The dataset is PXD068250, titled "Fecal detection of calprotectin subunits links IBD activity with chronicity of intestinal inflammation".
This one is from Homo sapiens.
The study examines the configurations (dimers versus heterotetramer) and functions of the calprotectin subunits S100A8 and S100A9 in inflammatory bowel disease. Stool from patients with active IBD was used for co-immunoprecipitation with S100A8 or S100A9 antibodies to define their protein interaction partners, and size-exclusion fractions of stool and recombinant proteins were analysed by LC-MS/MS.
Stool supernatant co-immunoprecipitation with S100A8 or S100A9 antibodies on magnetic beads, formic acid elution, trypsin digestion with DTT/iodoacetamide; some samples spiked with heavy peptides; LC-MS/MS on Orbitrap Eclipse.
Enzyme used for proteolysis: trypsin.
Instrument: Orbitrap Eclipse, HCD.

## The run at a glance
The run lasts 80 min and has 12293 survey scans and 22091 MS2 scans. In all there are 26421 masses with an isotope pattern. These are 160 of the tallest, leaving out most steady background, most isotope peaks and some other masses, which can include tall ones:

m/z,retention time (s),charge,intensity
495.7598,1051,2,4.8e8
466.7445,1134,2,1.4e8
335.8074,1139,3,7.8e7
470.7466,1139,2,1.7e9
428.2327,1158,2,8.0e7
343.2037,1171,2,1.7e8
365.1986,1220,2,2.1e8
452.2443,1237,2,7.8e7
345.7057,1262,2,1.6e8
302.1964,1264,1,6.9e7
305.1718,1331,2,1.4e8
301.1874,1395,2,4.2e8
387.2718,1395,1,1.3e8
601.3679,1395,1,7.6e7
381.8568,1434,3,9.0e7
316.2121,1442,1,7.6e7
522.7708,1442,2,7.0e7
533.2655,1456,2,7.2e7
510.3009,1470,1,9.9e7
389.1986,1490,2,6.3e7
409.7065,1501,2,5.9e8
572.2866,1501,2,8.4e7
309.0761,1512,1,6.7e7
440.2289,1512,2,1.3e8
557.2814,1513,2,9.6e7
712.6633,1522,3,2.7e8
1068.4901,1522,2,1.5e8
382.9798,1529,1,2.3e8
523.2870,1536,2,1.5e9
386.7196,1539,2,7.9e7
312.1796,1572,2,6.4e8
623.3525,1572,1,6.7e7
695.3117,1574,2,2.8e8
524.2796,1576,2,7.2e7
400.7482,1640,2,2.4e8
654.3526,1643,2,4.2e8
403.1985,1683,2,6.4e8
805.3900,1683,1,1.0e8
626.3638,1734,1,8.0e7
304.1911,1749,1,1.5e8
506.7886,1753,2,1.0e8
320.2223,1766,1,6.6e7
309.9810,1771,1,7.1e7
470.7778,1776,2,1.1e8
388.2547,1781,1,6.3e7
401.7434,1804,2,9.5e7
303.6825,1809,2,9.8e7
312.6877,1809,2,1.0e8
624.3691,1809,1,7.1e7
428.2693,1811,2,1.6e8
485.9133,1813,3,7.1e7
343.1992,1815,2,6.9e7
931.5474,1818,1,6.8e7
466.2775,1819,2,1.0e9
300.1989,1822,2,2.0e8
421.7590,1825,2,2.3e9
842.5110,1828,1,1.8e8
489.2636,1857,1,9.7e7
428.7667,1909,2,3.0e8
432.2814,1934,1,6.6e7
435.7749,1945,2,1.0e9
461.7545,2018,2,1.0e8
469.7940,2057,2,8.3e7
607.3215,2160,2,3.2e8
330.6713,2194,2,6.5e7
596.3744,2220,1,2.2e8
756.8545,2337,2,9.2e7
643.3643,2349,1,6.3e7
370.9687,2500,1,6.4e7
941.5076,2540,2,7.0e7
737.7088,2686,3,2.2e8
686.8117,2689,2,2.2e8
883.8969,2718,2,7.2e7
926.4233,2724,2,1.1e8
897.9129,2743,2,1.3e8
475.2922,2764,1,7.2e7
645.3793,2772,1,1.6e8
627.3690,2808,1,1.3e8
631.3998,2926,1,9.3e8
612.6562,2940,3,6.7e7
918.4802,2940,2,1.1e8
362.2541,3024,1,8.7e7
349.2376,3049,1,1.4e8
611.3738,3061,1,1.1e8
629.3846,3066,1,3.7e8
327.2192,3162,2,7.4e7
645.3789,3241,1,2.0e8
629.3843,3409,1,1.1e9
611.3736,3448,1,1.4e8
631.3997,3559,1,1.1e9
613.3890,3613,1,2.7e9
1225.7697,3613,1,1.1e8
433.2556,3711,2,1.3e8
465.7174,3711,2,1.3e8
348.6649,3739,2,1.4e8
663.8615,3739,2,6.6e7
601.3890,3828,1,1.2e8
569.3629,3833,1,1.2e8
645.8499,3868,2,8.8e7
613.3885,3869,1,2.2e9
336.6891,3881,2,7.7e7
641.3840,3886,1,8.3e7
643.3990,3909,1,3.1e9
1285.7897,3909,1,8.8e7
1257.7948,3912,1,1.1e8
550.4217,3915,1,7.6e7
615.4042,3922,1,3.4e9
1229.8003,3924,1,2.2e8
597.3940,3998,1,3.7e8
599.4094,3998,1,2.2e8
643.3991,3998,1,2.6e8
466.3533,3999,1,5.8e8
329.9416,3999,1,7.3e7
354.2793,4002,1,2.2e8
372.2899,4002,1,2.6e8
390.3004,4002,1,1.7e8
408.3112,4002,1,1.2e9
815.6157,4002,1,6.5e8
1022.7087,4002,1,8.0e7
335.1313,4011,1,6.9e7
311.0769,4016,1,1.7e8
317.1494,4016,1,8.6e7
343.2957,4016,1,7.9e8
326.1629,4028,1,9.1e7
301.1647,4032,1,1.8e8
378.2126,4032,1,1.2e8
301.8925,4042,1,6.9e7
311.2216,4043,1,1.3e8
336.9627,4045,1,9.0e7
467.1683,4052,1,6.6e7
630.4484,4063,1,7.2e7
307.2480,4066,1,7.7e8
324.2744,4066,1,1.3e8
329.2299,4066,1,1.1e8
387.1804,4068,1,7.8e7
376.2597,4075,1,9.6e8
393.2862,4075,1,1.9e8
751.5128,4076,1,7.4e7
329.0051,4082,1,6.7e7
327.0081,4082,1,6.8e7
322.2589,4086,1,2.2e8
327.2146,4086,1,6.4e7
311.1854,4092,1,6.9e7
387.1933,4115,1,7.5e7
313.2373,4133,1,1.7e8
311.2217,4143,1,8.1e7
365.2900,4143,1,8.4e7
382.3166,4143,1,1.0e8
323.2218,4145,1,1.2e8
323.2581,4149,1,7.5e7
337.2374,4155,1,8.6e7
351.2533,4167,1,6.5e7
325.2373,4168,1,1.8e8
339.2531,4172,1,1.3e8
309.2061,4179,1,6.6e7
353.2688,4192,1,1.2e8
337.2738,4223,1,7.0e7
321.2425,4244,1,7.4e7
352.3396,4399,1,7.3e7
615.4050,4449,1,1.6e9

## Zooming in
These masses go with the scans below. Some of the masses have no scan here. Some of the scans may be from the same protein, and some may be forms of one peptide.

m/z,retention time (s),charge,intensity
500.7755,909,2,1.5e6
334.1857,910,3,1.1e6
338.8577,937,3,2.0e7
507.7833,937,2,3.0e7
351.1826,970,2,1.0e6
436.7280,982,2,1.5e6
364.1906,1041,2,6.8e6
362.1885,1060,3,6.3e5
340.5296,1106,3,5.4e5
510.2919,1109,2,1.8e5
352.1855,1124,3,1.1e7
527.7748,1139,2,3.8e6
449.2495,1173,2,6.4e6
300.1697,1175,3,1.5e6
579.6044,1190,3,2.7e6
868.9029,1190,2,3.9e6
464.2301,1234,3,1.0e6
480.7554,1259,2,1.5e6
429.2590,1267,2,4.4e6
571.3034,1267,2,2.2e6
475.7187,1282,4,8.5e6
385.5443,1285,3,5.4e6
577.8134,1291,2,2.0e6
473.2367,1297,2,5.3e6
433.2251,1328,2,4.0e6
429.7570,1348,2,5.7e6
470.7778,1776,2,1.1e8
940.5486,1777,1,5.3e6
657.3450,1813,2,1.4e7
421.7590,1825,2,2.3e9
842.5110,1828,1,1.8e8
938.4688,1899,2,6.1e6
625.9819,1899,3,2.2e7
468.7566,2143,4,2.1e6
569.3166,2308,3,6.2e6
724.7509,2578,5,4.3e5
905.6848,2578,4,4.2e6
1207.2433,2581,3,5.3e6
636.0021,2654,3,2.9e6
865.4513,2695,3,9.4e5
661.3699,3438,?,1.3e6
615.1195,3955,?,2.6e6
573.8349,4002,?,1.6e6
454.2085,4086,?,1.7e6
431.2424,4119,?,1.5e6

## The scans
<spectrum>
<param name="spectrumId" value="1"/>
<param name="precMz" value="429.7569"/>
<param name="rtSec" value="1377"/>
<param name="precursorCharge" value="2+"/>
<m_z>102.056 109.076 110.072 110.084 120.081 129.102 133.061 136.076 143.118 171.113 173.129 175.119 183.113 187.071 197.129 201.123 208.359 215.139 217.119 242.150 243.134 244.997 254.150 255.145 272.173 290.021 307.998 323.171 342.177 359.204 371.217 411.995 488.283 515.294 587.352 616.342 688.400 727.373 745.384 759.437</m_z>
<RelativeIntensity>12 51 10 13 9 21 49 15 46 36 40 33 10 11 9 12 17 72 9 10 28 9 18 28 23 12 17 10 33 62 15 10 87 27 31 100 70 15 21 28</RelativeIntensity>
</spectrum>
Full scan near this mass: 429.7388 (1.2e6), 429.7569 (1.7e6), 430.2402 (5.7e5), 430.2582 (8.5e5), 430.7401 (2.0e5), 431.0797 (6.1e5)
Call: no peptide assigned

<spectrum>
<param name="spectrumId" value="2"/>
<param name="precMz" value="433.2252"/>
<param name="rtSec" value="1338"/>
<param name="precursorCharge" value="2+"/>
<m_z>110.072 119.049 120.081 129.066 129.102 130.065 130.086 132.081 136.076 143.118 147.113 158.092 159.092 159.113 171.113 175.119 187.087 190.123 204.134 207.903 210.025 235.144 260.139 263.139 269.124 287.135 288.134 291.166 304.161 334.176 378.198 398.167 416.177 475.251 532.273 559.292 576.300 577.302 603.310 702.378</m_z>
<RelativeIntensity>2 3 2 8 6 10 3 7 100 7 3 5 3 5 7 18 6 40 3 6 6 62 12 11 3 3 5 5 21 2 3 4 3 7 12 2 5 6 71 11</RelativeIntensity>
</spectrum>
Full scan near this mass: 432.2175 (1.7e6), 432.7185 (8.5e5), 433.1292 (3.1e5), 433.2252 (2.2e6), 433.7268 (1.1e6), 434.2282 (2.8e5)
Call: YVAVEER
Assignment confidence: secure, 98%
Source protein: Polymeric immunoglobulin receptor (PIGR, P01833)
Peak labels: 175.119 -> y1+ | 304.161 -> y2+ | 532.273 -> y4+ | 603.310 -> y5+ | 702.378 -> y6+ | 263.139 -> b2+ | 334.176 -> b3+ | 158.092 -> y1-NH3+ | 287.135 -> y2-NH3+ | 416.177 -> y3-NH3+ | 235.144 -> a2+ | 143.118 -> int(VA-CO) | 171.113 -> int(VA) | 136.076 -> immonium Y

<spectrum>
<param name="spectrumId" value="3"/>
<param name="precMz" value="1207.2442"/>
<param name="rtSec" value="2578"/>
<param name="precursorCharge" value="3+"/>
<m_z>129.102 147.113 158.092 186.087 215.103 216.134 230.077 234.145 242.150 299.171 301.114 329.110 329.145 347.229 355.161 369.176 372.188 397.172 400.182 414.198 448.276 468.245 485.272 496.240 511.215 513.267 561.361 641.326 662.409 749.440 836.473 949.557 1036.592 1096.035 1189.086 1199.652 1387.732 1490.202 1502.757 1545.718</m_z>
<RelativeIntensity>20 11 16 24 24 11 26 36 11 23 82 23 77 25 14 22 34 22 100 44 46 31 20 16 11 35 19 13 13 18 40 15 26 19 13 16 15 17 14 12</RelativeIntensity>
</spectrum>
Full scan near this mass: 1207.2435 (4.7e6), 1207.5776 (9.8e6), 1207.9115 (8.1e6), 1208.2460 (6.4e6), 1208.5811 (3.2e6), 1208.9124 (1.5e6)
Call: VDNALQSGNSQESVTEQDSKDSTYSLSSTLTLSK
Assignment confidence: secure, 99%
Source protein: Immunoglobulin kappa light chain (P0DOX7) (or a close relative)
Peak labels: 147.113 -> y1+ | 234.145 -> y2+ | 347.229 -> y3+ | 448.276 -> y4+ | 561.361 -> y5+ | 662.409 -> y6+ | 749.440 -> y7+ | 836.473 -> y8+ | 949.557 -> y9+ | 1036.592 -> y10+ | 1199.652 -> y11+ | 1387.732 -> y13+ | 1502.757 -> y14+ | 1096.035 -> y20++ | 1189.086 -> y22++ | 1490.202 -> y28++ | 215.103 -> b2+ | 329.145 -> b3+ | 400.182 -> b4+ | 513.267 -> b5+ | 641.326 -> b6+ | 129.102 -> y1-H2O+ | 216.134 -> y2-H2O+ | 1545.718 -> y29-NH3++ | 496.240 -> b5-NH3+ | 372.188 -> a4+ | 485.272 -> a5+ | 158.092 -> int(NA-CO) | 186.087 -> int(NA) | 230.077 -> int(DN) | 242.150 -> int(LQ) | 299.171 -> int(NAL) | 301.114 -> int(DNA) | 414.198 -> int(DNAL)

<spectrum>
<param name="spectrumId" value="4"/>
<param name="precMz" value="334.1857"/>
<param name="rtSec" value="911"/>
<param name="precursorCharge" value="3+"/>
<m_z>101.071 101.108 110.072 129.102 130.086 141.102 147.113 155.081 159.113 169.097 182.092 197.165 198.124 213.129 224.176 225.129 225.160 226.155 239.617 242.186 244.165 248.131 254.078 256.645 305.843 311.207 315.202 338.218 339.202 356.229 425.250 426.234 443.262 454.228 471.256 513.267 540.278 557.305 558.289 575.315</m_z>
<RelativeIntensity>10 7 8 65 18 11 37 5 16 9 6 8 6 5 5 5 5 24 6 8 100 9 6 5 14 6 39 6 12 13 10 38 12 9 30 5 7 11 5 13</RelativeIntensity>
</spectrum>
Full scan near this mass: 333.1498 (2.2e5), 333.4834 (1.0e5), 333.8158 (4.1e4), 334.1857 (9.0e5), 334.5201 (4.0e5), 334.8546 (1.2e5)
Call: KLNDSQAPK
Assignment confidence: secure, 99%
Source protein: Immunoglobulin G-binding protein A (spa, P38507, Staphylococcus aureus), a common contaminant
Peak labels: 147.113 -> y1+ | 244.165 -> y2+ | 315.202 -> y3+ | 443.262 -> y4+ | 242.186 -> b2+ | 356.229 -> b3+ | 471.256 -> b4+ | 558.289 -> b5+ | 129.102 -> y1-H2O+ | 130.086 -> y1-NH3+ | 226.155 -> y2-H2O+ | 425.250 -> y4-H2O+ | 426.234 -> y4-NH3+ | 513.267 -> y5-NH3+ | 256.645 -> y5-H2O++ | 224.176 -> b2-H2O+ | 225.160 -> b2-NH3+ | 338.218 -> b3-H2O+ | 339.202 -> b3-NH3+ | 454.228 -> b4-NH3+ | 540.278 -> b5-H2O+ | 101.108 -> a1+ | 141.102 -> int(AP-CO) | 169.097 -> int(AP) | 101.071 -> immonium Q

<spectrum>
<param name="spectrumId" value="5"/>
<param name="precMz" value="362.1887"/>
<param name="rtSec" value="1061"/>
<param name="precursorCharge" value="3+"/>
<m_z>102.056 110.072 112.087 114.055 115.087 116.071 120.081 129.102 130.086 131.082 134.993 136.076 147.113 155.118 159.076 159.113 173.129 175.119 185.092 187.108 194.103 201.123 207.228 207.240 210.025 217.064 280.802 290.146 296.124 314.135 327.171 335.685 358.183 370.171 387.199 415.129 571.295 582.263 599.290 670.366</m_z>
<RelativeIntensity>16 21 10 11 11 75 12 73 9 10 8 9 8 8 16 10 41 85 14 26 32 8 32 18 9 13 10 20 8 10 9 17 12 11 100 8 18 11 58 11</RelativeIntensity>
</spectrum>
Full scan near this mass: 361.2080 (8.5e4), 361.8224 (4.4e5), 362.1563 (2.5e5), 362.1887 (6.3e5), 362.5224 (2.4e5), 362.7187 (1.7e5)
Call: SNRPSGVPDR
Assignment confidence: secure, 99%
Source protein: Immunoglobulin lambda variable 1-40 (IGLV1-40, P01703) (or a close relative)
Peak labels: 175.119 -> y1+ | 290.146 -> y2+ | 387.199 -> y3+ | 194.103 -> y3++ | 358.183 -> b3+ | 599.290 -> b6+ | 370.171 -> y3-NH3+ | 582.263 -> b6-NH3+ | 571.295 -> a6+ | 112.087 -> immonium R-NH3

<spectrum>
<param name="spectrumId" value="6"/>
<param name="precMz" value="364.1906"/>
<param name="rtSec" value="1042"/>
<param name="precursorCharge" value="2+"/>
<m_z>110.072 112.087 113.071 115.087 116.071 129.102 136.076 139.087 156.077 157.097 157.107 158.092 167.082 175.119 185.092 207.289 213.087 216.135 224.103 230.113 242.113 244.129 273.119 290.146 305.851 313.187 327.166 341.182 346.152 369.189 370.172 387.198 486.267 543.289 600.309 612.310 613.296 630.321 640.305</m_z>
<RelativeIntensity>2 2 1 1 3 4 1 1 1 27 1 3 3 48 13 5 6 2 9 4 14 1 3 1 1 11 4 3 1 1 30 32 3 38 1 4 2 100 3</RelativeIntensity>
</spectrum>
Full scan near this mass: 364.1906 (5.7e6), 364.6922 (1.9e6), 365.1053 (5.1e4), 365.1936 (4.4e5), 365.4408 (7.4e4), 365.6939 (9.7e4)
Compared with scan 5, this peptide measures about 357.18 Da lighter. Recurring here: scan 5's y1+, y2+ and y3+. Shifted by that mass: scan 5's b6+ to 242.113 (b3+ here).
Call: PSGVPDR
Assignment confidence: probable, 90%
Source protein: Immunoglobulin lambda-1 light chain (P0DOX8) (or a close relative)
Peak labels: 175.119 -> y1+ | 290.146 -> y2+ | 387.198 -> y3+ | 486.267 -> y4+ | 543.289 -> y5+ | 630.321 -> y6+ | 185.092 -> b2+ | 242.113 -> b3+ | 341.182 -> b4+ | 157.107 -> y1-H2O+ | 158.092 -> y1-NH3+ | 273.119 -> y2-NH3+ | 369.189 -> y3-H2O+ | 370.172 -> y3-NH3+ | 612.310 -> y6-H2O+ | 613.296 -> y6-NH3+ | 167.082 -> b2-H2O+ | 224.103 -> b3-H2O+ | 157.097 -> a2+ | 313.187 -> a4+ | 213.087 -> int(PD) | 244.129 -> int(SGV) | 112.087 -> immonium R-NH3

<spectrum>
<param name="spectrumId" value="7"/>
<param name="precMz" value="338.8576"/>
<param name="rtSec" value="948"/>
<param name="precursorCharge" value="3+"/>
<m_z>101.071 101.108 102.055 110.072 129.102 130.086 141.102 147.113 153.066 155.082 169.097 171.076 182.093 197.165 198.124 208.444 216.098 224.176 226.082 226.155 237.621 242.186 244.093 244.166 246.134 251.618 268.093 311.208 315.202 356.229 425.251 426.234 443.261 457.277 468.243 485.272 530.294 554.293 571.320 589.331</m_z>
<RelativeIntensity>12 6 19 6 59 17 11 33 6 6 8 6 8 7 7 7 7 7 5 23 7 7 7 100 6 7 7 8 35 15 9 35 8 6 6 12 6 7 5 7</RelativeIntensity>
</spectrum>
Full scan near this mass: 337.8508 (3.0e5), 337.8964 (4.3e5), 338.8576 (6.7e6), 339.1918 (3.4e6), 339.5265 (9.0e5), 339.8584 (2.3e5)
Call: KLNESQAPK
Assignment confidence: secure, 99%
Source protein: Immunoglobulin G-binding protein A (spa, P38507, Staphylococcus aureus), a common contaminant
Peak labels: 147.113 -> y1+ | 244.166 -> y2+ | 315.202 -> y3+ | 443.261 -> y4+ | 530.294 -> y5+ | 242.186 -> b2+ | 356.229 -> b3+ | 485.272 -> b4+ | 129.102 -> y1-H2O+ | 130.086 -> y1-NH3+ | 226.155 -> y2-H2O+ | 425.251 -> y4-H2O+ | 426.234 -> y4-NH3+ | 224.176 -> b2-H2O+ | 468.243 -> b4-NH3+ | 554.293 -> b5-H2O+ | 101.108 -> a1+ | 457.277 -> a4+ | 141.102 -> int(AP-CO) | 169.097 -> int(AP) | 216.098 -> int(SQ) | 226.082 -> int(NE-H2O) | 244.093 -> int(NE) | 101.071 -> immonium Q | 102.055 -> immonium E

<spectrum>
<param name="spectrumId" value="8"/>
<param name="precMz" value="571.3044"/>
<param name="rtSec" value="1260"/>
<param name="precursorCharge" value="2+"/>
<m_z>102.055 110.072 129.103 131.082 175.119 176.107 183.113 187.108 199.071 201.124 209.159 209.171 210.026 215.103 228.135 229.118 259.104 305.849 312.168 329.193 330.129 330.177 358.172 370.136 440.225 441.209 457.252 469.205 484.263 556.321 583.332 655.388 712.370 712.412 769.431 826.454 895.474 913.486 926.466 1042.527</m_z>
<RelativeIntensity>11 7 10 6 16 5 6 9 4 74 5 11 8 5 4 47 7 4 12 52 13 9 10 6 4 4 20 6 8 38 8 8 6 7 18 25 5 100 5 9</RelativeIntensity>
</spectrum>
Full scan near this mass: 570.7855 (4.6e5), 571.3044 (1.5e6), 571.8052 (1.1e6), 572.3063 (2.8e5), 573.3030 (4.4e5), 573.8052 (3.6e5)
Call: VESGGGVVQPGR
Assignment confidence: secure, 99%
Source protein: Immunoglobulin heavy variable 3-30-5 (IGHV3-30-5, P0DP03) (or a close relative)
Peak labels: 175.119 -> y1+ | 329.193 -> y3+ | 457.252 -> y4+ | 556.321 -> y5+ | 655.388 -> y6+ | 712.412 -> y7+ | 769.431 -> y8+ | 826.454 -> y9+ | 913.486 -> y10+ | 1042.527 -> y11+ | 229.118 -> b2+ | 312.168 -> y3-NH3+ | 440.225 -> y4-NH3+ | 895.474 -> y10-H2O+ | 469.205 -> b6-H2O+ | 201.124 -> a2+ | 228.135 -> int(VQ) | 259.104 -> int(SGGG) | 102.055 -> immonium E

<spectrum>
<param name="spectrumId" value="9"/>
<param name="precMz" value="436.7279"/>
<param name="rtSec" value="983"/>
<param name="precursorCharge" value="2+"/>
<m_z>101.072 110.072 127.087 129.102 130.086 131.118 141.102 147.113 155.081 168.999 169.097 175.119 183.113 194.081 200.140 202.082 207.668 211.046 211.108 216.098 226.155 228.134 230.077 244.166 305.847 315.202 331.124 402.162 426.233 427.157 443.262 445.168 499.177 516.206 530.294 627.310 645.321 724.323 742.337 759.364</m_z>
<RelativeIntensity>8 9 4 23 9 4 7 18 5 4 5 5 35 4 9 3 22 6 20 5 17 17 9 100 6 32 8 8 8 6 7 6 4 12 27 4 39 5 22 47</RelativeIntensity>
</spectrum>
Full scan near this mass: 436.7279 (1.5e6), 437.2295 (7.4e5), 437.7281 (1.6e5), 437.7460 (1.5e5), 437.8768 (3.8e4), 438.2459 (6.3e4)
Relative to scan 4, the neutral mass is about 128.09 Da lighter. The peaks in common include that scan's y1+, y2+, y3+ and y4+. Shifted by that mass: scan 4's b3+ to 228.134 (b2+ here).
Call: LNDSQAPK
Assignment confidence: secure, 99%
Source protein: Immunoglobulin G-binding protein A (spa, P38507, Staphylococcus aureus), a common contaminant
Peak labels: 147.113 -> y1+ | 244.166 -> y2+ | 315.202 -> y3+ | 443.262 -> y4+ | 530.294 -> y5+ | 645.321 -> y6+ | 759.364 -> y7+ | 228.134 -> b2+ | 129.102 -> y1-H2O+ | 130.086 -> y1-NH3+ | 226.155 -> y2-H2O+ | 426.233 -> y4-NH3+ | 627.310 -> y6-H2O+ | 742.337 -> y7-NH3+ | 211.108 -> b2-NH3+ | 200.140 -> a2+ | 141.102 -> int(AP-CO) | 169.097 -> int(AP) | 202.082 -> int(ND-CO) | 216.098 -> int(SQ) | 230.077 -> int(ND) | 331.124 -> int(DSQ) | 402.162 -> int(DSQA) | 445.168 -> int(NDSQ) | 101.072 -> immonium Q

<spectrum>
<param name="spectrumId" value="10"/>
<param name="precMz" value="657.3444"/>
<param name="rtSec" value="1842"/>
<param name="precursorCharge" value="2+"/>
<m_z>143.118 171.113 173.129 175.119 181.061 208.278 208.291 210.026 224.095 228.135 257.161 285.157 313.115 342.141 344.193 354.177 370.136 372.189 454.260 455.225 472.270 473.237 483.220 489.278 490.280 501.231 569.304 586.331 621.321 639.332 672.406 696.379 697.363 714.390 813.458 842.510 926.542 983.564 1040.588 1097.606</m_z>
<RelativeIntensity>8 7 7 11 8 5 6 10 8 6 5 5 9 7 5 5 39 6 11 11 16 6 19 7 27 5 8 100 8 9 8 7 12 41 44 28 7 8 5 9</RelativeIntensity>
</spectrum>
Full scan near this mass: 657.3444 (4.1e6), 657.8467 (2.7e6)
Call: ESGGGLVQPGGSLR
Assignment confidence: secure, 99%
Source protein: Immunoglobulin heavy variable 3-72 (IGHV3-72, A0A0B4J1Y9) (or a close relative)
Peak labels: 175.119 -> y1+ | 489.278 -> y5+ | 586.331 -> y6+ | 714.390 -> y7+ | 813.458 -> y8+ | 926.542 -> y9+ | 983.564 -> y10+ | 1040.588 -> y11+ | 1097.606 -> y12+ | 501.231 -> b6+ | 569.304 -> y6-NH3+ | 696.379 -> y7-H2O+ | 697.363 -> y7-NH3+ | 313.115 -> b4-H2O+ | 370.136 -> b5-H2O+ | 483.220 -> b6-H2O+ | 473.237 -> a6+ | 143.118 -> int(GL-CO) | 171.113 -> int(GL) | 228.135 -> int(VQ) | 285.157 -> int(GGGL)

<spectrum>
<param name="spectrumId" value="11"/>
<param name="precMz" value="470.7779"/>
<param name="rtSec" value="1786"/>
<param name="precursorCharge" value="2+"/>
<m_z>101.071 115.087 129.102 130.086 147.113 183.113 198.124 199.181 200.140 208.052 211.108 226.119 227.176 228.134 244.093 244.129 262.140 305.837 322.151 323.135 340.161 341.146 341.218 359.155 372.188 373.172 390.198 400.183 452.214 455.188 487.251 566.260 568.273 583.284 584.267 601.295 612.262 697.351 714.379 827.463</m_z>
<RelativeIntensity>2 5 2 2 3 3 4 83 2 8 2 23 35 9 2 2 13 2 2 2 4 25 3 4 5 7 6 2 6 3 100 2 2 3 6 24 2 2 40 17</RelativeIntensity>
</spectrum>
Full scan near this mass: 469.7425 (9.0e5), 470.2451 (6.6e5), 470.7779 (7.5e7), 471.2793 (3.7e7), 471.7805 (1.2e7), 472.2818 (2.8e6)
Call: ILLNPQDK
Assignment confidence: secure, 99%
Source protein: Polymeric immunoglobulin receptor (PIGR, P01833)
Peak labels: 147.113 -> y1+ | 262.140 -> y2+ | 390.198 -> y3+ | 487.251 -> y4+ | 244.129 -> y4++ | 601.295 -> y5+ | 714.379 -> y6+ | 827.463 -> y7+ | 227.176 -> b2+ | 129.102 -> y1-H2O+ | 130.086 -> y1-NH3+ | 372.188 -> y3-H2O+ | 373.172 -> y3-NH3+ | 583.284 -> y5-H2O+ | 584.267 -> y5-NH3+ | 697.351 -> y6-NH3+ | 199.181 -> a2+ | 198.124 -> int(PQ-CO) | 200.140 -> int(LN-CO) | 226.119 -> int(PQ) | 228.134 -> int(LN) | 244.093 -> int(QD) | 340.161 -> int(NPQ) | 341.146 -> int(PQD) | 341.218 -> int(LLN) | 455.188 -> int(NPQD) | 101.071 -> immonium Q

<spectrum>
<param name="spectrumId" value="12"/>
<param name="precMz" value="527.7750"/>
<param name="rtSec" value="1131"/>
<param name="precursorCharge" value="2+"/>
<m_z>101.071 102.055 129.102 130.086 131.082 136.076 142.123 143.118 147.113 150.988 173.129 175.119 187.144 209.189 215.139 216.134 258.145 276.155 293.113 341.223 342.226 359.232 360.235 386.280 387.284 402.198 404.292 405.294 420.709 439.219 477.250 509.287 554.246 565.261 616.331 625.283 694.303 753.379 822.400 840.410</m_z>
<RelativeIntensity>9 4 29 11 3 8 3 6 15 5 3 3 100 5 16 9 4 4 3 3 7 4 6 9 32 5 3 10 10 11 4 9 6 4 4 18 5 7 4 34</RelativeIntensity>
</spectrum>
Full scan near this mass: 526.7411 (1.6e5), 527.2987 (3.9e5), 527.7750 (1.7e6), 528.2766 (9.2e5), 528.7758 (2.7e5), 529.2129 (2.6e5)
Call: TLSKADYEK
Assignment confidence: secure, 99%
Source protein: Immunoglobulin kappa light chain (P0DOX7) (or a close relative)
Peak labels: 147.113 -> y1+ | 276.155 -> y2+ | 439.219 -> y3+ | 554.246 -> y4+ | 625.283 -> y5+ | 753.379 -> y6+ | 840.410 -> y7+ | 420.709 -> y7++ | 477.250 -> y8++ | 215.139 -> b2+ | 616.331 -> b6+ | 129.102 -> y1-H2O+ | 130.086 -> y1-NH3+ | 258.145 -> y2-H2O+ | 822.400 -> y7-H2O+ | 187.144 -> a2+ | 216.134 -> int(SK) | 293.113 -> int(YE) | 402.198 -> int(SKAD) | 102.055 -> immonium E | 136.076 -> immonium Y

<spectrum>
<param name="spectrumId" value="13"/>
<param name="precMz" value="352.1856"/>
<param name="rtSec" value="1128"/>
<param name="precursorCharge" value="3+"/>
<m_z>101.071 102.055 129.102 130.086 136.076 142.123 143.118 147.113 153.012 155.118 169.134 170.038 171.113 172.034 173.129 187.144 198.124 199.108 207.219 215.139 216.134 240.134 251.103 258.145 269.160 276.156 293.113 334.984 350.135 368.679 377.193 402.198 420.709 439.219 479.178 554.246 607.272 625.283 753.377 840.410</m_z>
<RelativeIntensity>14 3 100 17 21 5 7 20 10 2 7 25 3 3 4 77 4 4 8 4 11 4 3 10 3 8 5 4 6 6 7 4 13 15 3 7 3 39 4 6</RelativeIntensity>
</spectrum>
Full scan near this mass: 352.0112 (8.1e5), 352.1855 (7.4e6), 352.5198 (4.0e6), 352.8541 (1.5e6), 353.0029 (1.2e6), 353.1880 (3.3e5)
Same neutral mass as scan 12, in a different charge state and at about the same time. Shared peaks include that scan's y1+, y2+, y3+, y4+, y5+, y6+, y7+ and y7++.
Call: TLSKADYEK
Assignment confidence: secure, 99%
Source protein: Immunoglobulin kappa light chain (P0DOX7) (or a close relative)
Peak labels: 147.113 -> y1+ | 276.156 -> y2+ | 439.219 -> y3+ | 554.246 -> y4+ | 625.283 -> y5+ | 753.377 -> y6+ | 377.193 -> y6++ | 840.410 -> y7+ | 420.709 -> y7++ | 215.139 -> b2+ | 129.102 -> y1-H2O+ | 130.086 -> y1-NH3+ | 258.145 -> y2-H2O+ | 607.272 -> y5-H2O+ | 368.679 -> y6-NH3++ | 187.144 -> a2+ | 198.124 -> int(SK-H2O) | 216.134 -> int(SK) | 293.113 -> int(YE) | 350.135 -> int(ADY) | 402.198 -> int(SKAD) | 479.178 -> int(ADYE) | 102.055 -> immonium E | 136.076 -> immonium Y

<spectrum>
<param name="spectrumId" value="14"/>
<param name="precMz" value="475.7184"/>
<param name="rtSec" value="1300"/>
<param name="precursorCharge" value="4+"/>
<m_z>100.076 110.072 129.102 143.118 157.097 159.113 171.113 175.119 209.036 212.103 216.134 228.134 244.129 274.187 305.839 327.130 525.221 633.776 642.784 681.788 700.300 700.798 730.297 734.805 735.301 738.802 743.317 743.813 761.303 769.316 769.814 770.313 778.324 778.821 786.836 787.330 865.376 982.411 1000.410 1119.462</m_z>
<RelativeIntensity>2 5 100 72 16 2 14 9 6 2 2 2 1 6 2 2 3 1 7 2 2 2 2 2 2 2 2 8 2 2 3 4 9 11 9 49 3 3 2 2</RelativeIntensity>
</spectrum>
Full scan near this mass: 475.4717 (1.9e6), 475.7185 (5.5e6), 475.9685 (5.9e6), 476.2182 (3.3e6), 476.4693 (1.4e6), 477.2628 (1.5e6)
Call: unidentified

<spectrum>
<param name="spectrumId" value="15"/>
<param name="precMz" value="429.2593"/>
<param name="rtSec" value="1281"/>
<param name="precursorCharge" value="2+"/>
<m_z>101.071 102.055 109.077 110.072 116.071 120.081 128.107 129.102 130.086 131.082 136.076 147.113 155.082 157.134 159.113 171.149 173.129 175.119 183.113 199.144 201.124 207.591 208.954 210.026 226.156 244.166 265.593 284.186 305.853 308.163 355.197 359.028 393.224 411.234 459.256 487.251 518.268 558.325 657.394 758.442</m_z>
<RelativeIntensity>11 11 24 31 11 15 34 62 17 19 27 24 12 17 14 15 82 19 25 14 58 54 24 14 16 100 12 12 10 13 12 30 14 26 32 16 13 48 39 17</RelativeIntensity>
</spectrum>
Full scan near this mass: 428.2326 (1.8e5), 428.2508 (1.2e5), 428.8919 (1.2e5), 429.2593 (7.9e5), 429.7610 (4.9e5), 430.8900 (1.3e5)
Call: not identified

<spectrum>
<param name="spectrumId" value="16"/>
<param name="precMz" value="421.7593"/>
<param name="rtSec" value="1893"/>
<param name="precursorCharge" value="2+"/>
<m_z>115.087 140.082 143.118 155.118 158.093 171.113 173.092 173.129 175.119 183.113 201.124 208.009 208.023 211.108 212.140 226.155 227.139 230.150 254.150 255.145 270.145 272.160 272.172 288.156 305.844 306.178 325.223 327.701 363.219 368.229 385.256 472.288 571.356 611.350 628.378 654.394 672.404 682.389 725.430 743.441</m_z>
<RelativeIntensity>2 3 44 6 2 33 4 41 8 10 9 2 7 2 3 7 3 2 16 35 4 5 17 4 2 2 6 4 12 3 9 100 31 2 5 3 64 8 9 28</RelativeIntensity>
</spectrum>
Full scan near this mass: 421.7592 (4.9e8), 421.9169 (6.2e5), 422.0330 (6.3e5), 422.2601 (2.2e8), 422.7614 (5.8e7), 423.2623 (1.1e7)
Call: VATVSLPR
Assignment confidence: secure, 99%
Source protein: Trypsin (P00761, Sus scrofa), a common contaminant
Peak labels: 175.119 -> y1+ | 272.172 -> y2+ | 385.256 -> y3+ | 472.288 -> y4+ | 672.404 -> y6+ | 743.441 -> y7+ | 171.113 -> b2+ | 272.160 -> b3+ | 158.093 -> y1-NH3+ | 255.145 -> y2-NH3+ | 368.229 -> y3-NH3+ | 654.394 -> y6-H2O+ | 327.701 -> y6-H2O++ | 725.430 -> y7-H2O+ | 363.219 -> y7-H2O++ | 254.150 -> b3-H2O+ | 143.118 -> a2+ | 173.092 -> int(AT) | 173.129 -> int(TV-CO) | 183.113 -> int(TV-H2O) | 201.124 -> int(TV) | 270.145 -> int(TVS-H2O) | 288.156 -> int(TVS)

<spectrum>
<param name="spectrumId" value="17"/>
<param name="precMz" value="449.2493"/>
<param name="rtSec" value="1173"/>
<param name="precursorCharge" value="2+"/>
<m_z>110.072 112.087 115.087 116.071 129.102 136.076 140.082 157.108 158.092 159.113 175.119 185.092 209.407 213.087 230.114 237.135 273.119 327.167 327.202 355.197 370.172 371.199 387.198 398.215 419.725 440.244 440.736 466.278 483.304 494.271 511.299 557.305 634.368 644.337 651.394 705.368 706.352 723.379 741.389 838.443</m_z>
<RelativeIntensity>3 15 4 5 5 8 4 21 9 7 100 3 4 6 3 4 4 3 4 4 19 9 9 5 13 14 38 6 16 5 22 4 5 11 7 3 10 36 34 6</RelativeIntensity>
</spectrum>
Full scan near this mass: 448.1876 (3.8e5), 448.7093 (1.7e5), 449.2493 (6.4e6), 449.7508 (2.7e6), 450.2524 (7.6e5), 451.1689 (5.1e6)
Call: RPSGIPDR
Assignment confidence: secure, 99%
Source protein: Immunoglobulin lambda variable 1-51 (IGLV1-51, P01701) (or a close relative)
Peak labels: 175.119 -> y1+ | 387.198 -> y3+ | 557.305 -> y5+ | 644.337 -> y6+ | 741.389 -> y7+ | 371.199 -> y7++ | 398.215 -> b4+ | 511.299 -> b5+ | 723.379 -> b7+ | 157.108 -> y1-H2O+ | 158.092 -> y1-NH3+ | 273.119 -> y2-NH3+ | 370.172 -> y3-NH3+ | 237.135 -> b2-NH3+ | 494.271 -> b5-NH3+ | 705.368 -> b7-H2O+ | 706.352 -> b7-NH3+ | 483.304 -> a5+ | 440.244 -> p-H2O++ | 440.736 -> p-NH3++ | 185.092 -> int(PS) | 213.087 -> int(PD) | 355.197 -> int(PSGI) | 112.087 -> immonium R-NH3

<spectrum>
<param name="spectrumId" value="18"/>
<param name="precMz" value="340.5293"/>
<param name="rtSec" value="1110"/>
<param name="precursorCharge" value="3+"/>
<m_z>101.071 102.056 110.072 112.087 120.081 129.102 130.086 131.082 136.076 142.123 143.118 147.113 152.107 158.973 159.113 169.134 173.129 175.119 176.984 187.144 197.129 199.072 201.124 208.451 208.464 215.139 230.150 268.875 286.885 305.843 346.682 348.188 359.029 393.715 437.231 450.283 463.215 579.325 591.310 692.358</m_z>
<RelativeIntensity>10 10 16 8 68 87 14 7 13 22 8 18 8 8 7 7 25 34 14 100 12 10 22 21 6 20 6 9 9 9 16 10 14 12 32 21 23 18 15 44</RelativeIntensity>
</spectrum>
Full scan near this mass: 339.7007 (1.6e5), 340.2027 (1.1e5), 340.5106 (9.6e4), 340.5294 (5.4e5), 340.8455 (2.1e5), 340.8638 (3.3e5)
Call: LTITKDNSK
Assignment confidence: secure, 99%
Peak labels: 147.113 -> y1+ | 348.188 -> y3+ | 463.215 -> y4+ | 591.310 -> y5+ | 692.358 -> y6+ | 346.682 -> y6++ | 215.139 -> b2+ | 129.102 -> y1-H2O+ | 130.086 -> y1-NH3+ | 197.129 -> b2-H2O+ | 187.144 -> a2+

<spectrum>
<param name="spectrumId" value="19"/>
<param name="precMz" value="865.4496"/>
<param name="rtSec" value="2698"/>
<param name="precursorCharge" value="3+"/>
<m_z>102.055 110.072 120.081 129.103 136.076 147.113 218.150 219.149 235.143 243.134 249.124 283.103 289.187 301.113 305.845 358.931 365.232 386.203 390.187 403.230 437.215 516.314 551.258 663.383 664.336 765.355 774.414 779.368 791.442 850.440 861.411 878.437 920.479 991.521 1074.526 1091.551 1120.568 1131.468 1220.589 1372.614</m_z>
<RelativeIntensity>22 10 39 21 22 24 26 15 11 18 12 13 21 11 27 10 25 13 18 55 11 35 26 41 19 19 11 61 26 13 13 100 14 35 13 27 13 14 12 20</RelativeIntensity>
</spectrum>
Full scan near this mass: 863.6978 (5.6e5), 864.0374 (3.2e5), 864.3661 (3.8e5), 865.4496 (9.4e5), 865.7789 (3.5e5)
Call: QVRLGEHNIDVLEGNEQFINAAK
Assignment confidence: probable, 90%
Source protein: Trypsin (P00761, Sus scrofa), a common contaminant
Peak labels: 147.113 -> y1+ | 218.150 -> y2+ | 289.187 -> y3+ | 403.230 -> y4+ | 516.314 -> y5+ | 663.383 -> y6+ | 791.442 -> y7+ | 920.479 -> y8+ | 1091.551 -> y10+ | 1220.589 -> y11+ | 129.103 -> y1-H2O+ | 386.203 -> y4-NH3+ | 774.414 -> y7-NH3+ | 1074.526 -> y10-NH3+ | 283.103 -> int(EGN-H2O) | 301.113 -> int(EGN) | 437.215 -> int(LGEH) | 102.055 -> immonium E | 110.072 -> immonium H | 120.081 -> immonium F

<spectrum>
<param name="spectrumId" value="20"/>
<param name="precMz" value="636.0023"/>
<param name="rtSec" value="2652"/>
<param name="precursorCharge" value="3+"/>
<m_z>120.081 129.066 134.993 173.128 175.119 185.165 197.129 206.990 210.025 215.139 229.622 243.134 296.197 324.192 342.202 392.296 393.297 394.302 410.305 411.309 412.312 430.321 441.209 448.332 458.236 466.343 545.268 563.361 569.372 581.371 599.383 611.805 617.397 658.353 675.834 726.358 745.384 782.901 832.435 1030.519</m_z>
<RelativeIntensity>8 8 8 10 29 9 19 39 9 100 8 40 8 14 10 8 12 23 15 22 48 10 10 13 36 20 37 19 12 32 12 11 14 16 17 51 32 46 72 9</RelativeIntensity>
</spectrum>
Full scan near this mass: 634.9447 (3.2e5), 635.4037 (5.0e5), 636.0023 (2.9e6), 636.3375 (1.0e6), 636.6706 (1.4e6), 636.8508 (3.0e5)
Call: unknown

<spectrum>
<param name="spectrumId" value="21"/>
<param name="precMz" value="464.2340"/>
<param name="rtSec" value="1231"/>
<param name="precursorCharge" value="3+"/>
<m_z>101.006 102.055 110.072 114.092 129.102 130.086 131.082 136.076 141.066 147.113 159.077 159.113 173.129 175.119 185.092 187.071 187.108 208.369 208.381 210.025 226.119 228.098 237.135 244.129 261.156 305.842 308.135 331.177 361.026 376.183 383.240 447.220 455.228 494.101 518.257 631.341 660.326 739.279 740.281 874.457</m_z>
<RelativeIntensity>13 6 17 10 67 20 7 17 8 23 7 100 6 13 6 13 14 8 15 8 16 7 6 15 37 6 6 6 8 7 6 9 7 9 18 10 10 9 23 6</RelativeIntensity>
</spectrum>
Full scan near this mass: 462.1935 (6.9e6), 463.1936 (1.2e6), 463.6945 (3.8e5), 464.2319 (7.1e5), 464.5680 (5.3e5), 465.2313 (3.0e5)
Call: AN[+0.9840]GTTADKIAADNK
Assignment confidence: secure, 99%
Source protein: Immunoglobulin G-binding protein A (spa, P38507, Staphylococcus aureus), a common contaminant
Peak labels: 147.113 -> y1+ | 261.156 -> y2+ | 131.082 -> y2++ | 376.183 -> y3+ | 447.220 -> y4+ | 518.257 -> y5+ | 631.341 -> y6+ | 874.457 -> y8+ | 660.326 -> y13++ | 187.071 -> b2+ | 129.102 -> y1-H2O+ | 130.086 -> y1-NH3+ | 244.129 -> y2-NH3+ | 159.077 -> a2+

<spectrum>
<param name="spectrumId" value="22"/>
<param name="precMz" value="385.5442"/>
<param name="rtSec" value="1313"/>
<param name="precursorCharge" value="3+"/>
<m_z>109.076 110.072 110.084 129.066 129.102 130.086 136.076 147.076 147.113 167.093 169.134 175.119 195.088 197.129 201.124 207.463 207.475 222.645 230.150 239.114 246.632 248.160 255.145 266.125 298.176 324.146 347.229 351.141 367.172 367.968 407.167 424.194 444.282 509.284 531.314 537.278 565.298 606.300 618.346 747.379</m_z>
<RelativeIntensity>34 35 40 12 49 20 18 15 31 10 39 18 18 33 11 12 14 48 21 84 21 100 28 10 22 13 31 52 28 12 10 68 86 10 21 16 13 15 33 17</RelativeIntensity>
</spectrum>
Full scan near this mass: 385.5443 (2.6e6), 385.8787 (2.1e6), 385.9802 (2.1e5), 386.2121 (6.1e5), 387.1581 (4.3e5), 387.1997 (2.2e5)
Call: THQGLSSPVTK
Assignment confidence: secure, 99%
Source protein: Immunoglobulin kappa light chain (P0DOX7) (or a close relative)
Peak labels: 147.113 -> y1+ | 248.160 -> y2+ | 347.229 -> y3+ | 444.282 -> y4+ | 222.645 -> y4++ | 531.314 -> y5+ | 618.346 -> y6+ | 239.114 -> b2+ | 367.172 -> b3+ | 424.194 -> b4+ | 537.278 -> b5+ | 129.102 -> y1-H2O+ | 130.086 -> y1-NH3+ | 230.150 -> y2-H2O+ | 407.167 -> b4-NH3+ | 606.300 -> b6-H2O+ | 509.284 -> a5+ | 169.134 -> int(PV-CO) | 197.129 -> int(PV) | 201.124 -> int(LS) | 266.125 -> int(HQ) | 298.176 -> int(PVT) | 110.072 -> immonium H

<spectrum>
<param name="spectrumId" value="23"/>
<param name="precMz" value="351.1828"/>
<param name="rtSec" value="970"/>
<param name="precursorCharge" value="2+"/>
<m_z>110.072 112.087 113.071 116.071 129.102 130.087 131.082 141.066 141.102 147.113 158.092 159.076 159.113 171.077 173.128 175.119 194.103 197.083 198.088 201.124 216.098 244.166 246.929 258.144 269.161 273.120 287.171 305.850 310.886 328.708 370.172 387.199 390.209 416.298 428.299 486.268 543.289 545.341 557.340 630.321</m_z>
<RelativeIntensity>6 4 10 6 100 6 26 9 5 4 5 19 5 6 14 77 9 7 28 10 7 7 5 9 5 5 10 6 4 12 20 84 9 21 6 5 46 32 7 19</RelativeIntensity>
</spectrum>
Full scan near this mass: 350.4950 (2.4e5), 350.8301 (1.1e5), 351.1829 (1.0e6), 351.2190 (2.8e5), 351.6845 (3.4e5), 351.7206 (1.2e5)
Call: ASGVPDR
Assignment confidence: secure, 98%
Source protein: Immunoglobulin kappa variable 2D-28 (IGKV2D-28, P01615) (or a close relative)
Peak labels: 175.119 -> y1+ | 387.199 -> y3+ | 486.268 -> y4+ | 543.289 -> y5+ | 630.321 -> y6+ | 159.076 -> b2+ | 216.098 -> b3+ | 158.092 -> y1-NH3+ | 273.120 -> y2-NH3+ | 370.172 -> y3-NH3+ | 141.066 -> b2-H2O+ | 198.088 -> b3-H2O+ | 131.082 -> a2+ | 112.087 -> immonium R-NH3

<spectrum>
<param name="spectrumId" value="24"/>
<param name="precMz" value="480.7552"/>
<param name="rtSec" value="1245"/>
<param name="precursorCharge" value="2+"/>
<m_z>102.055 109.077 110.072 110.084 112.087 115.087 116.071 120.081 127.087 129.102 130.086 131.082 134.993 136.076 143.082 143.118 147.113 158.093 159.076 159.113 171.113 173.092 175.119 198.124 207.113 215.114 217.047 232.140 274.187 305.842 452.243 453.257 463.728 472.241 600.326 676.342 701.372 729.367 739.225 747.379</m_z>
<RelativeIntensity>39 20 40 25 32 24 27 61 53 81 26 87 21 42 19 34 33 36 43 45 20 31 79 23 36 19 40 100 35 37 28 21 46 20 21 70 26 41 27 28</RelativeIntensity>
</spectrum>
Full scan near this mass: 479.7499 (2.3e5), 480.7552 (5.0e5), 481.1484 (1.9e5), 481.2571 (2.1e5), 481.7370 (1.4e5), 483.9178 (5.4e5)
Call: [+57.0215]-RAPAFEGR
Assignment confidence: probable, 85%
Source protein: Polymeric immunoglobulin receptor (PIGR, P01833)
Peak labels: 175.119 -> y1+ | 232.140 -> y2+ | 676.342 -> y6+ | 747.379 -> y7+ | 453.257 -> b4+ | 600.326 -> b5+ | 729.367 -> b6+ | 158.093 -> y1-NH3+ | 215.114 -> y2-NH3+ | 701.372 -> a6+ | 472.241 -> p-NH3++ | 102.055 -> immonium E | 112.087 -> immonium R-NH3 | 120.081 -> immonium F

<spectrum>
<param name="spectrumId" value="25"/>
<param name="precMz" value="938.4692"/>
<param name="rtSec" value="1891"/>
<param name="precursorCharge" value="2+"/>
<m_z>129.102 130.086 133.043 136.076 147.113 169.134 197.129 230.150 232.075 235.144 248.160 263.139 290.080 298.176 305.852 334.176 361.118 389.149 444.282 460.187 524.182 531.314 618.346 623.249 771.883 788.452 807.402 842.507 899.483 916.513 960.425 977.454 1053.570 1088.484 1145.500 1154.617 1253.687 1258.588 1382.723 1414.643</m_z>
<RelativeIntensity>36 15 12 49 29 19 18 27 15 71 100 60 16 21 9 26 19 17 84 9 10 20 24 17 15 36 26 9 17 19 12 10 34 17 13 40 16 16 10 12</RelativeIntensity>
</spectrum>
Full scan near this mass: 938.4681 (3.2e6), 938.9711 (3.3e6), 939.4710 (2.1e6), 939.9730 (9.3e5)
Compared with scan 22, the neutral mass is about 721.31 Da heavier. Recurring here: that scan's y1+, y2+, y4+, y5+ and y6+. Shifted by that mass: scan 22's b2+ to 960.425 (b8+ here), b3+ to 1088.484 (b9+ here), b4+ to 1145.500 (b10+ here), b5+ to 1258.588 (b11+ here).
Call: VYAC[+57.0215]EVTHQGLSSPVTK
Assignment confidence: secure, 99%
Source protein: Immunoglobulin kappa light chain (P0DOX7) (or a close relative)
Peak labels: 147.113 -> y1+ | 248.160 -> y2+ | 444.282 -> y4+ | 531.314 -> y5+ | 618.346 -> y6+ | 788.452 -> y8+ | 916.513 -> y9+ | 1053.570 -> y10+ | 1154.617 -> y11+ | 1253.687 -> y12+ | 1382.723 -> y13+ | 771.883 -> y14++ | 807.402 -> y15++ | 263.139 -> b2+ | 334.176 -> b3+ | 623.249 -> b5+ | 960.425 -> b8+ | 1088.484 -> b9+ | 1145.500 -> b10+ | 1258.588 -> b11+ | 129.102 -> y1-H2O+ | 130.086 -> y1-NH3+ | 230.150 -> y2-H2O+ | 899.483 -> y9-NH3+ | 1414.643 -> b13-H2O+ | 235.144 -> a2+ | 169.134 -> int(PV-CO) | 197.129 -> int(PV) | 232.075 -> int(AC[+57.0215]) | 290.080 -> int(C[+57.0215]E) | 298.176 -> int(PVT) | 361.118 -> int(AC[+57.0215]E) | 389.149 -> int(C[+57.0215]EV) | 460.187 -> int(AC[+57.0215]EV) | 524.182 -> int(YAC[+57.0215]E) | 133.043 -> immonium C(cam) | 136.076 -> immonium Y

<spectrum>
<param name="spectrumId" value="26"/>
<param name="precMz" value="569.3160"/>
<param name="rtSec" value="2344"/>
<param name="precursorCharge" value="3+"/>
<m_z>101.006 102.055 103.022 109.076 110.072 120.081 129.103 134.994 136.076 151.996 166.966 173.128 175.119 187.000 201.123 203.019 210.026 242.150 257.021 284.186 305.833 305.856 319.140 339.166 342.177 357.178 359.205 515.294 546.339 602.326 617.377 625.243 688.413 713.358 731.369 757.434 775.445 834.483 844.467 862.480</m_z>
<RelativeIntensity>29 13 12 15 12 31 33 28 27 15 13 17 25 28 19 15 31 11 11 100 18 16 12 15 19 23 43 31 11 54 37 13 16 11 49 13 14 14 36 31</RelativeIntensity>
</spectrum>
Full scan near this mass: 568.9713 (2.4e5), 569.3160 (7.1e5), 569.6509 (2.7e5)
Call: RLIYAASSLQ[+0.9840]SGVPSR
Assignment confidence: probable, 95%
Source protein: Immunoglobulin kappa variable 1-17 (IGKV1-17, P01599)
Peak labels: 175.119 -> y1+ | 359.205 -> y3+ | 515.294 -> y5+ | 602.326 -> y6+ | 731.369 -> y7+ | 546.339 -> b4+ | 617.377 -> b5+ | 688.413 -> b6+ | 775.445 -> b7+ | 862.480 -> b8+ | 342.177 -> y3-NH3+ | 713.358 -> y7-H2O+ | 757.434 -> b7-H2O+ | 834.483 -> a8+ | 173.128 -> int(SL-CO) | 201.123 -> int(SL) | 136.076 -> immonium Y

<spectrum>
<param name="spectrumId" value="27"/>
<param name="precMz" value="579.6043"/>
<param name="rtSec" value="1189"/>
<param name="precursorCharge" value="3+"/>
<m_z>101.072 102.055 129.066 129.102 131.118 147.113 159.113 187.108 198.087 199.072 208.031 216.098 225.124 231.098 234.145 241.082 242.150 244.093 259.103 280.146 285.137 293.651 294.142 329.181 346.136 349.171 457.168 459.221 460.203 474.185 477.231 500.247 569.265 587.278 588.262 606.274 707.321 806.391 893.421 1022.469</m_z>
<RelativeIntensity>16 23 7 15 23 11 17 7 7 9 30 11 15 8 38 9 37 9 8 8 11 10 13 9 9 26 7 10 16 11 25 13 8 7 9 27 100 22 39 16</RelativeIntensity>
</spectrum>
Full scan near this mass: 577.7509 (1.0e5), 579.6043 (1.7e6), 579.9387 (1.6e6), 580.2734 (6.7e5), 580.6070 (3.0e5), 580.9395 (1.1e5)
Call: LQSGNSQESVTEQDSK
Assignment confidence: secure, 99%
Source protein: Immunoglobulin kappa light chain (P0DOX7) (or a close relative)
Peak labels: 147.113 -> y1+ | 234.145 -> y2+ | 349.171 -> y3+ | 477.231 -> y4+ | 606.274 -> y5+ | 707.321 -> y6+ | 806.391 -> y7+ | 893.421 -> y8+ | 1022.469 -> y9+ | 242.150 -> b2+ | 329.181 -> b3+ | 500.247 -> b5+ | 587.278 -> b6+ | 129.102 -> y1-H2O+ | 459.221 -> y4-H2O+ | 460.203 -> y4-NH3+ | 588.262 -> y5-H2O+ | 225.124 -> b2-NH3+ | 569.265 -> b6-H2O+ | 159.113 -> int(SV-CO) | 187.108 -> int(SV) | 198.087 -> int(QS-H2O) | 216.098 -> int(QS) | 231.098 -> int(TE) | 244.093 -> int(QD) | 259.103 -> int(SGN) | 346.136 -> int(SGNS) | 474.185 -> int(TEQD) | 101.072 -> immonium Q | 102.055 -> immonium E

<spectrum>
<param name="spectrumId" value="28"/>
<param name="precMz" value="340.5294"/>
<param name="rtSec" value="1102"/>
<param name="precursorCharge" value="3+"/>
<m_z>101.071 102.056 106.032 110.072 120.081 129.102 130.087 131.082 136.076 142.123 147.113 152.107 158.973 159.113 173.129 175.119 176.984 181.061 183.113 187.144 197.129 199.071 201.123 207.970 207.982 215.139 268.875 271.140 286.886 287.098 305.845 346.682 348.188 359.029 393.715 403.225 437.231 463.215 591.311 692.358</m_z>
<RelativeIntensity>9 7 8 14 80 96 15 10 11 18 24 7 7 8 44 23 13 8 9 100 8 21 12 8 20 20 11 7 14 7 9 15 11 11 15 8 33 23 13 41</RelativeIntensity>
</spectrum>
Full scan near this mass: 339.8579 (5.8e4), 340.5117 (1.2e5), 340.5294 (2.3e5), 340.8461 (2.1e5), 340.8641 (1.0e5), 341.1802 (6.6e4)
Same precursor as scan 18 and at about the same time. The peaks in common include that scan's b2+, y1+, y3+, y4+, y5+, y6+ and y6++.
Call: LTITKDNSK
Assignment confidence: secure, 99%
Peak labels: 147.113 -> y1+ | 348.188 -> y3+ | 463.215 -> y4+ | 591.311 -> y5+ | 692.358 -> y6+ | 346.682 -> y6++ | 403.225 -> y7++ | 215.139 -> b2+ | 129.102 -> y1-H2O+ | 130.087 -> y1-NH3+ | 197.129 -> b2-H2O+ | 187.144 -> a2+

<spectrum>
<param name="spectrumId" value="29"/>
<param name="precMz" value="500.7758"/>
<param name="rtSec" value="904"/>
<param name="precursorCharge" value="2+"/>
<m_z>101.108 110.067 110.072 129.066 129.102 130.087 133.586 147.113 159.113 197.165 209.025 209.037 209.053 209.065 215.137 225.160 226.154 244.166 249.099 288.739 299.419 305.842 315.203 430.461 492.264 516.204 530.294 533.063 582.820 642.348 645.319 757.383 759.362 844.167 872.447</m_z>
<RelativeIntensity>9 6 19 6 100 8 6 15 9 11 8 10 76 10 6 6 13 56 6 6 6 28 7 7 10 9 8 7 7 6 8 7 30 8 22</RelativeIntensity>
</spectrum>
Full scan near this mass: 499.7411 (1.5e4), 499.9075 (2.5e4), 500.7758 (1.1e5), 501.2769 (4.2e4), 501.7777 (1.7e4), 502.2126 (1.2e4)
Same neutral mass as scan 4, at another charge and at about the same time. The peaks in common include that scan's y1+, y2+ and y3+.
Call: KLNDSQAPK
Assignment confidence: secure, 99%
Source protein: Immunoglobulin G-binding protein A (spa, P38507, Staphylococcus aureus), a common contaminant
Peak labels: 147.113 -> y1+ | 244.166 -> y2+ | 315.203 -> y3+ | 530.294 -> y5+ | 645.319 -> y6+ | 759.362 -> y7+ | 872.447 -> y8+ | 757.383 -> b7+ | 129.102 -> y1-H2O+ | 130.087 -> y1-NH3+ | 226.154 -> y2-H2O+ | 225.160 -> b2-NH3+ | 101.108 -> a1+ | 492.264 -> p-NH3++

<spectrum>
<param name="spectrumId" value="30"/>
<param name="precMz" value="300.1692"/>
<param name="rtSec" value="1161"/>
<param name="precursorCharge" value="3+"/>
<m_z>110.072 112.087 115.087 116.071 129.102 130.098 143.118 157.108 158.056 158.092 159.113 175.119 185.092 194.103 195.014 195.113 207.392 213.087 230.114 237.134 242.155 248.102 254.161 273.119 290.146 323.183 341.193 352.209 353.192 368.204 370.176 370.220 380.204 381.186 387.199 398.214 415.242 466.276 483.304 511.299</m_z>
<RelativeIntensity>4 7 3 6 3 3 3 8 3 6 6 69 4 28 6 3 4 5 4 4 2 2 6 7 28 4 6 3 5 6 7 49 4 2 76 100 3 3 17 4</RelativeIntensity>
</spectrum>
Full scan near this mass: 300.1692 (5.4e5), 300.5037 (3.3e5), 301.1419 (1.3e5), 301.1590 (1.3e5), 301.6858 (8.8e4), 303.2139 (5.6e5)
Call: RPSGIPDR with an M+1 precursor
Assignment confidence: secure, 99%
Source protein: Immunoglobulin lambda variable 1-51 (IGLV1-51, P01701) (or a close relative)
Peak labels: 175.119 -> y1+ | 290.146 -> y2+ | 387.199 -> y3+ | 194.103 -> y3++ | 254.161 -> b2+ | 341.193 -> b3+ | 398.214 -> b4+ | 511.299 -> b5+ | 157.108 -> y1-H2O+ | 158.092 -> y1-NH3+ | 273.119 -> y2-NH3+ | 370.176 -> y3-NH3+ | 237.134 -> b2-NH3+ | 323.183 -> b3-H2O+ | 380.204 -> b4-H2O+ | 381.186 -> b4-NH3+ | 370.220 -> a4+ | 483.304 -> a5+ | 185.092 -> int(PS) | 213.087 -> int(PD) | 112.087 -> immonium R-NH3

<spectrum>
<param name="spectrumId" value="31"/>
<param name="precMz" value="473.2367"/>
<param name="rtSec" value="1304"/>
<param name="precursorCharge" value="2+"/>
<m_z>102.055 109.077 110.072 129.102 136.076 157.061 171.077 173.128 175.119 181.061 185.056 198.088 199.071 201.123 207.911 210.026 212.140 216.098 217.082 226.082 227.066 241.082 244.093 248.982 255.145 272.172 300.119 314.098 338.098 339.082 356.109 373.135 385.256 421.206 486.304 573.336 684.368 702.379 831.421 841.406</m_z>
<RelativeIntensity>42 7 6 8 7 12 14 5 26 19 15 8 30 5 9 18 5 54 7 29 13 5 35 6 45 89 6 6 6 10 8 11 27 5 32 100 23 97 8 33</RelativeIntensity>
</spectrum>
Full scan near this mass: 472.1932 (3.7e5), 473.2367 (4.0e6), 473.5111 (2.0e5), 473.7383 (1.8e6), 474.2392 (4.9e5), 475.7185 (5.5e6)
Call: NEESTIPR
Assignment confidence: secure, 99%
Source protein: Polymeric immunoglobulin receptor (PIGR, P01833)
Peak labels: 175.119 -> y1+ | 272.172 -> y2+ | 385.256 -> y3+ | 486.304 -> y4+ | 573.336 -> y5+ | 702.379 -> y6+ | 831.421 -> y7+ | 244.093 -> b2+ | 373.135 -> b3+ | 255.145 -> y2-NH3+ | 684.368 -> y6-H2O+ | 226.082 -> b2-H2O+ | 227.066 -> b2-NH3+ | 356.109 -> b3-NH3+ | 216.098 -> a2+ | 199.071 -> int(ES-H2O) | 217.082 -> int(ES) | 102.055 -> immonium E

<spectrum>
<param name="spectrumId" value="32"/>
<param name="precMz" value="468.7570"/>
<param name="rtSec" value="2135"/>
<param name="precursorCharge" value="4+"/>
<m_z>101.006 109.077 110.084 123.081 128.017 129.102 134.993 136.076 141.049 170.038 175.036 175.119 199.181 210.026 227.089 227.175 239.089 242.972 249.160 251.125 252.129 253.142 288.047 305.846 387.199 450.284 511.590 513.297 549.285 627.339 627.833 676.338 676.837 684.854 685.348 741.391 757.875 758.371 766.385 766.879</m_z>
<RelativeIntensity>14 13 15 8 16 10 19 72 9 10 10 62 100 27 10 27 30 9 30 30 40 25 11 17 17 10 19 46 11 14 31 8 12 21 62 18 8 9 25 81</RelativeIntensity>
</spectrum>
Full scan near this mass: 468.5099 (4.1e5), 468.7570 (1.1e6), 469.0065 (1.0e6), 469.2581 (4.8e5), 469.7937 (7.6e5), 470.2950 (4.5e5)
Against scan 17, the neutral mass is about 974.51 Da heavier. Recurring here: scan 17's y1+, y3+ and y7+.
Call: LLIYDNN[+0.9840]KRPSGIPDR
Assignment confidence: uncertain, 55%
Other contenders: LLIYDN[+0.9840]NKRPSGIPDR (outside chance, 35%)
Source protein: Immunoglobulin lambda variable 1-51 (IGLV1-51, P01701)
Peak labels (first sequence): 175.119 -> y1+ | 387.199 -> y3+ | 741.391 -> y7+ | 513.297 -> y9++ | 627.833 -> y11++ | 685.348 -> y12++ | 766.879 -> y13++ | 511.590 -> y13+++ | 549.285 -> y14+++ | 227.175 -> b2+ | 676.338 -> y12-H2O++ | 676.837 -> y12-NH3++ | 757.875 -> y13-H2O++ | 758.371 -> y13-NH3++ | 199.181 -> a2+ | 136.076 -> immonium Y

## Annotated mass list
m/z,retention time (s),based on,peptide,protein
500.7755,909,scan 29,KLNDSQAPK,"spa of Staphylococcus aureus, a contaminant"
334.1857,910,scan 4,KLNDSQAPK,"spa of Staphylococcus aureus, a contaminant"
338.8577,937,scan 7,KLNESQAPK,"spa of Staphylococcus aureus, a contaminant"
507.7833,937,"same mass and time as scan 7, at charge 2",KLNESQAPK,"spa of Staphylococcus aureus, a contaminant"
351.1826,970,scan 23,ASGVPDR,IGKV2D-28 (or a close relative)
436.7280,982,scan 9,LNDSQAPK,"spa of Staphylococcus aureus, a contaminant"
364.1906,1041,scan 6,PSGVPDR,Immunoglobulin lambda-1 light chain (P0DOX8) (or a close relative)
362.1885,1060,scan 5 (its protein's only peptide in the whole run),SNRPSGVPDR,IGLV1-40 (or a close relative) (rests on one peptide)
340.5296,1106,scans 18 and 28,LTITKDNSK,-
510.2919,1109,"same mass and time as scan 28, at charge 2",LTITKDNSK,-
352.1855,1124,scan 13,TLSKADYEK,Immunoglobulin kappa light chain (P0DOX7) (or a close relative)
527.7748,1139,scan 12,TLSKADYEK,Immunoglobulin kappa light chain (P0DOX7) (or a close relative)
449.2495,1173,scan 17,RPSGIPDR,IGLV1-51 (or a close relative)
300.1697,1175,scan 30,RPSGIPDR with an M+1 precursor,IGLV1-51 (or a close relative)
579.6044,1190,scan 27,LQSGNSQESVTEQDSK,Immunoglobulin kappa light chain (P0DOX7) (or a close relative)
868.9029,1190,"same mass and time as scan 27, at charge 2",LQSGNSQESVTEQDSK,Immunoglobulin kappa light chain (P0DOX7) (or a close relative)
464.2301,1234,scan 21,AN[+0.9840]GTTADKIAADNK,"spa of Staphylococcus aureus, a contaminant"
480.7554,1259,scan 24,[+57.0215]-RAPAFEGR,PIGR
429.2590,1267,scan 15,no label,-
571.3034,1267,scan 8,VESGGGVVQPGR,IGHV3-30-5 (or a close relative)
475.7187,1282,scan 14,no label,-
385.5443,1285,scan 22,THQGLSSPVTK,Immunoglobulin kappa light chain (P0DOX7) (or a close relative)
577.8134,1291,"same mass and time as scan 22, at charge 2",THQGLSSPVTK,Immunoglobulin kappa light chain (P0DOX7) (or a close relative)
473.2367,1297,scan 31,NEESTIPR,PIGR
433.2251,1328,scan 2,YVAVEER,PIGR
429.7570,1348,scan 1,no label,-
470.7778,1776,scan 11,ILLNPQDK,PIGR
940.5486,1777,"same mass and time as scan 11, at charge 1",ILLNPQDK,PIGR
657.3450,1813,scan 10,ESGGGLVQPGGSLR,IGHV3-72 (or a close relative)
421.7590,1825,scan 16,VATVSLPR,"Trypsin (P00761) of Sus scrofa, a contaminant"
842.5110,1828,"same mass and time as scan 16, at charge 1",VATVSLPR,"Trypsin (P00761) of Sus scrofa, a contaminant"
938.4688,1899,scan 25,VYAC[+57.0215]EVTHQGLSSPVTK,Immunoglobulin kappa light chain (P0DOX7) (or a close relative)
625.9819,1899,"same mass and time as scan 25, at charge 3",VYAC[+57.0215]EVTHQGLSSPVTK,Immunoglobulin kappa light chain (P0DOX7) (or a close relative)
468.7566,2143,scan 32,LLIYDNN[+0.9840]KRPSGIPDR (site uncertain),IGLV1-51
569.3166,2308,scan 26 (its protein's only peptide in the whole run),RLIYAASSLQ[+0.9840]SGVPSR,IGKV1-17 (rests on one peptide)
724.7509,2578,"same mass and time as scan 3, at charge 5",VDNALQSGNSQESVTEQDSKDSTYSLSSTLTLSK,Immunoglobulin kappa light chain (P0DOX7) (or a close relative)
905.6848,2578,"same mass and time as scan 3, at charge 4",VDNALQSGNSQESVTEQDSKDSTYSLSSTLTLSK,Immunoglobulin kappa light chain (P0DOX7) (or a close relative)
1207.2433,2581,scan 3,VDNALQSGNSQESVTEQDSKDSTYSLSSTLTLSK,Immunoglobulin kappa light chain (P0DOX7) (or a close relative)
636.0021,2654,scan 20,no label,-
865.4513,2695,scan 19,QVRLGEHNIDVLEGNEQFINAAK,"Trypsin (P00761) of Sus scrofa, a contaminant"
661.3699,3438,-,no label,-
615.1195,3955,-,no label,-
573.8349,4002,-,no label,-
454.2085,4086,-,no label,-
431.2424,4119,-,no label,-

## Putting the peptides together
- Scans 2, 11, 24 and 31: 4 peptides of Polymeric immunoglobulin receptor (PIGR, P01833). These scans cover residues 289-304, 347-354 and 559-565 of its 764 residues.
- Scans 3, 12, 13, 22, 25 and 27: 5 peptides of Immunoglobulin kappa light chain (P0DOX7). These scans cover residues 150-188 and 191-207 of its 214 residues. Each could also come from a close relative.
- Scans 4, 7, 9, 21 and 29: 4 peptides of Immunoglobulin G-binding protein A (spa, P38507, Staphylococcus aureus), a common contaminant. These scans cover residues 84-92, 145-153 and 429-442 of its 508 residues.
- Scans 16 and 19: 2 peptides of Trypsin (P00761, Sus scrofa), a common contaminant. These scans cover residues 55-77 and 108-115 of its 231 residues.
- Scans 17, 30 and 32: 2 peptides of Immunoglobulin lambda variable 1-51 (IGLV1-51, P01701). These scans cover residues 66-81 of its 117 residues. 1 of the peptides could also come from a close relative.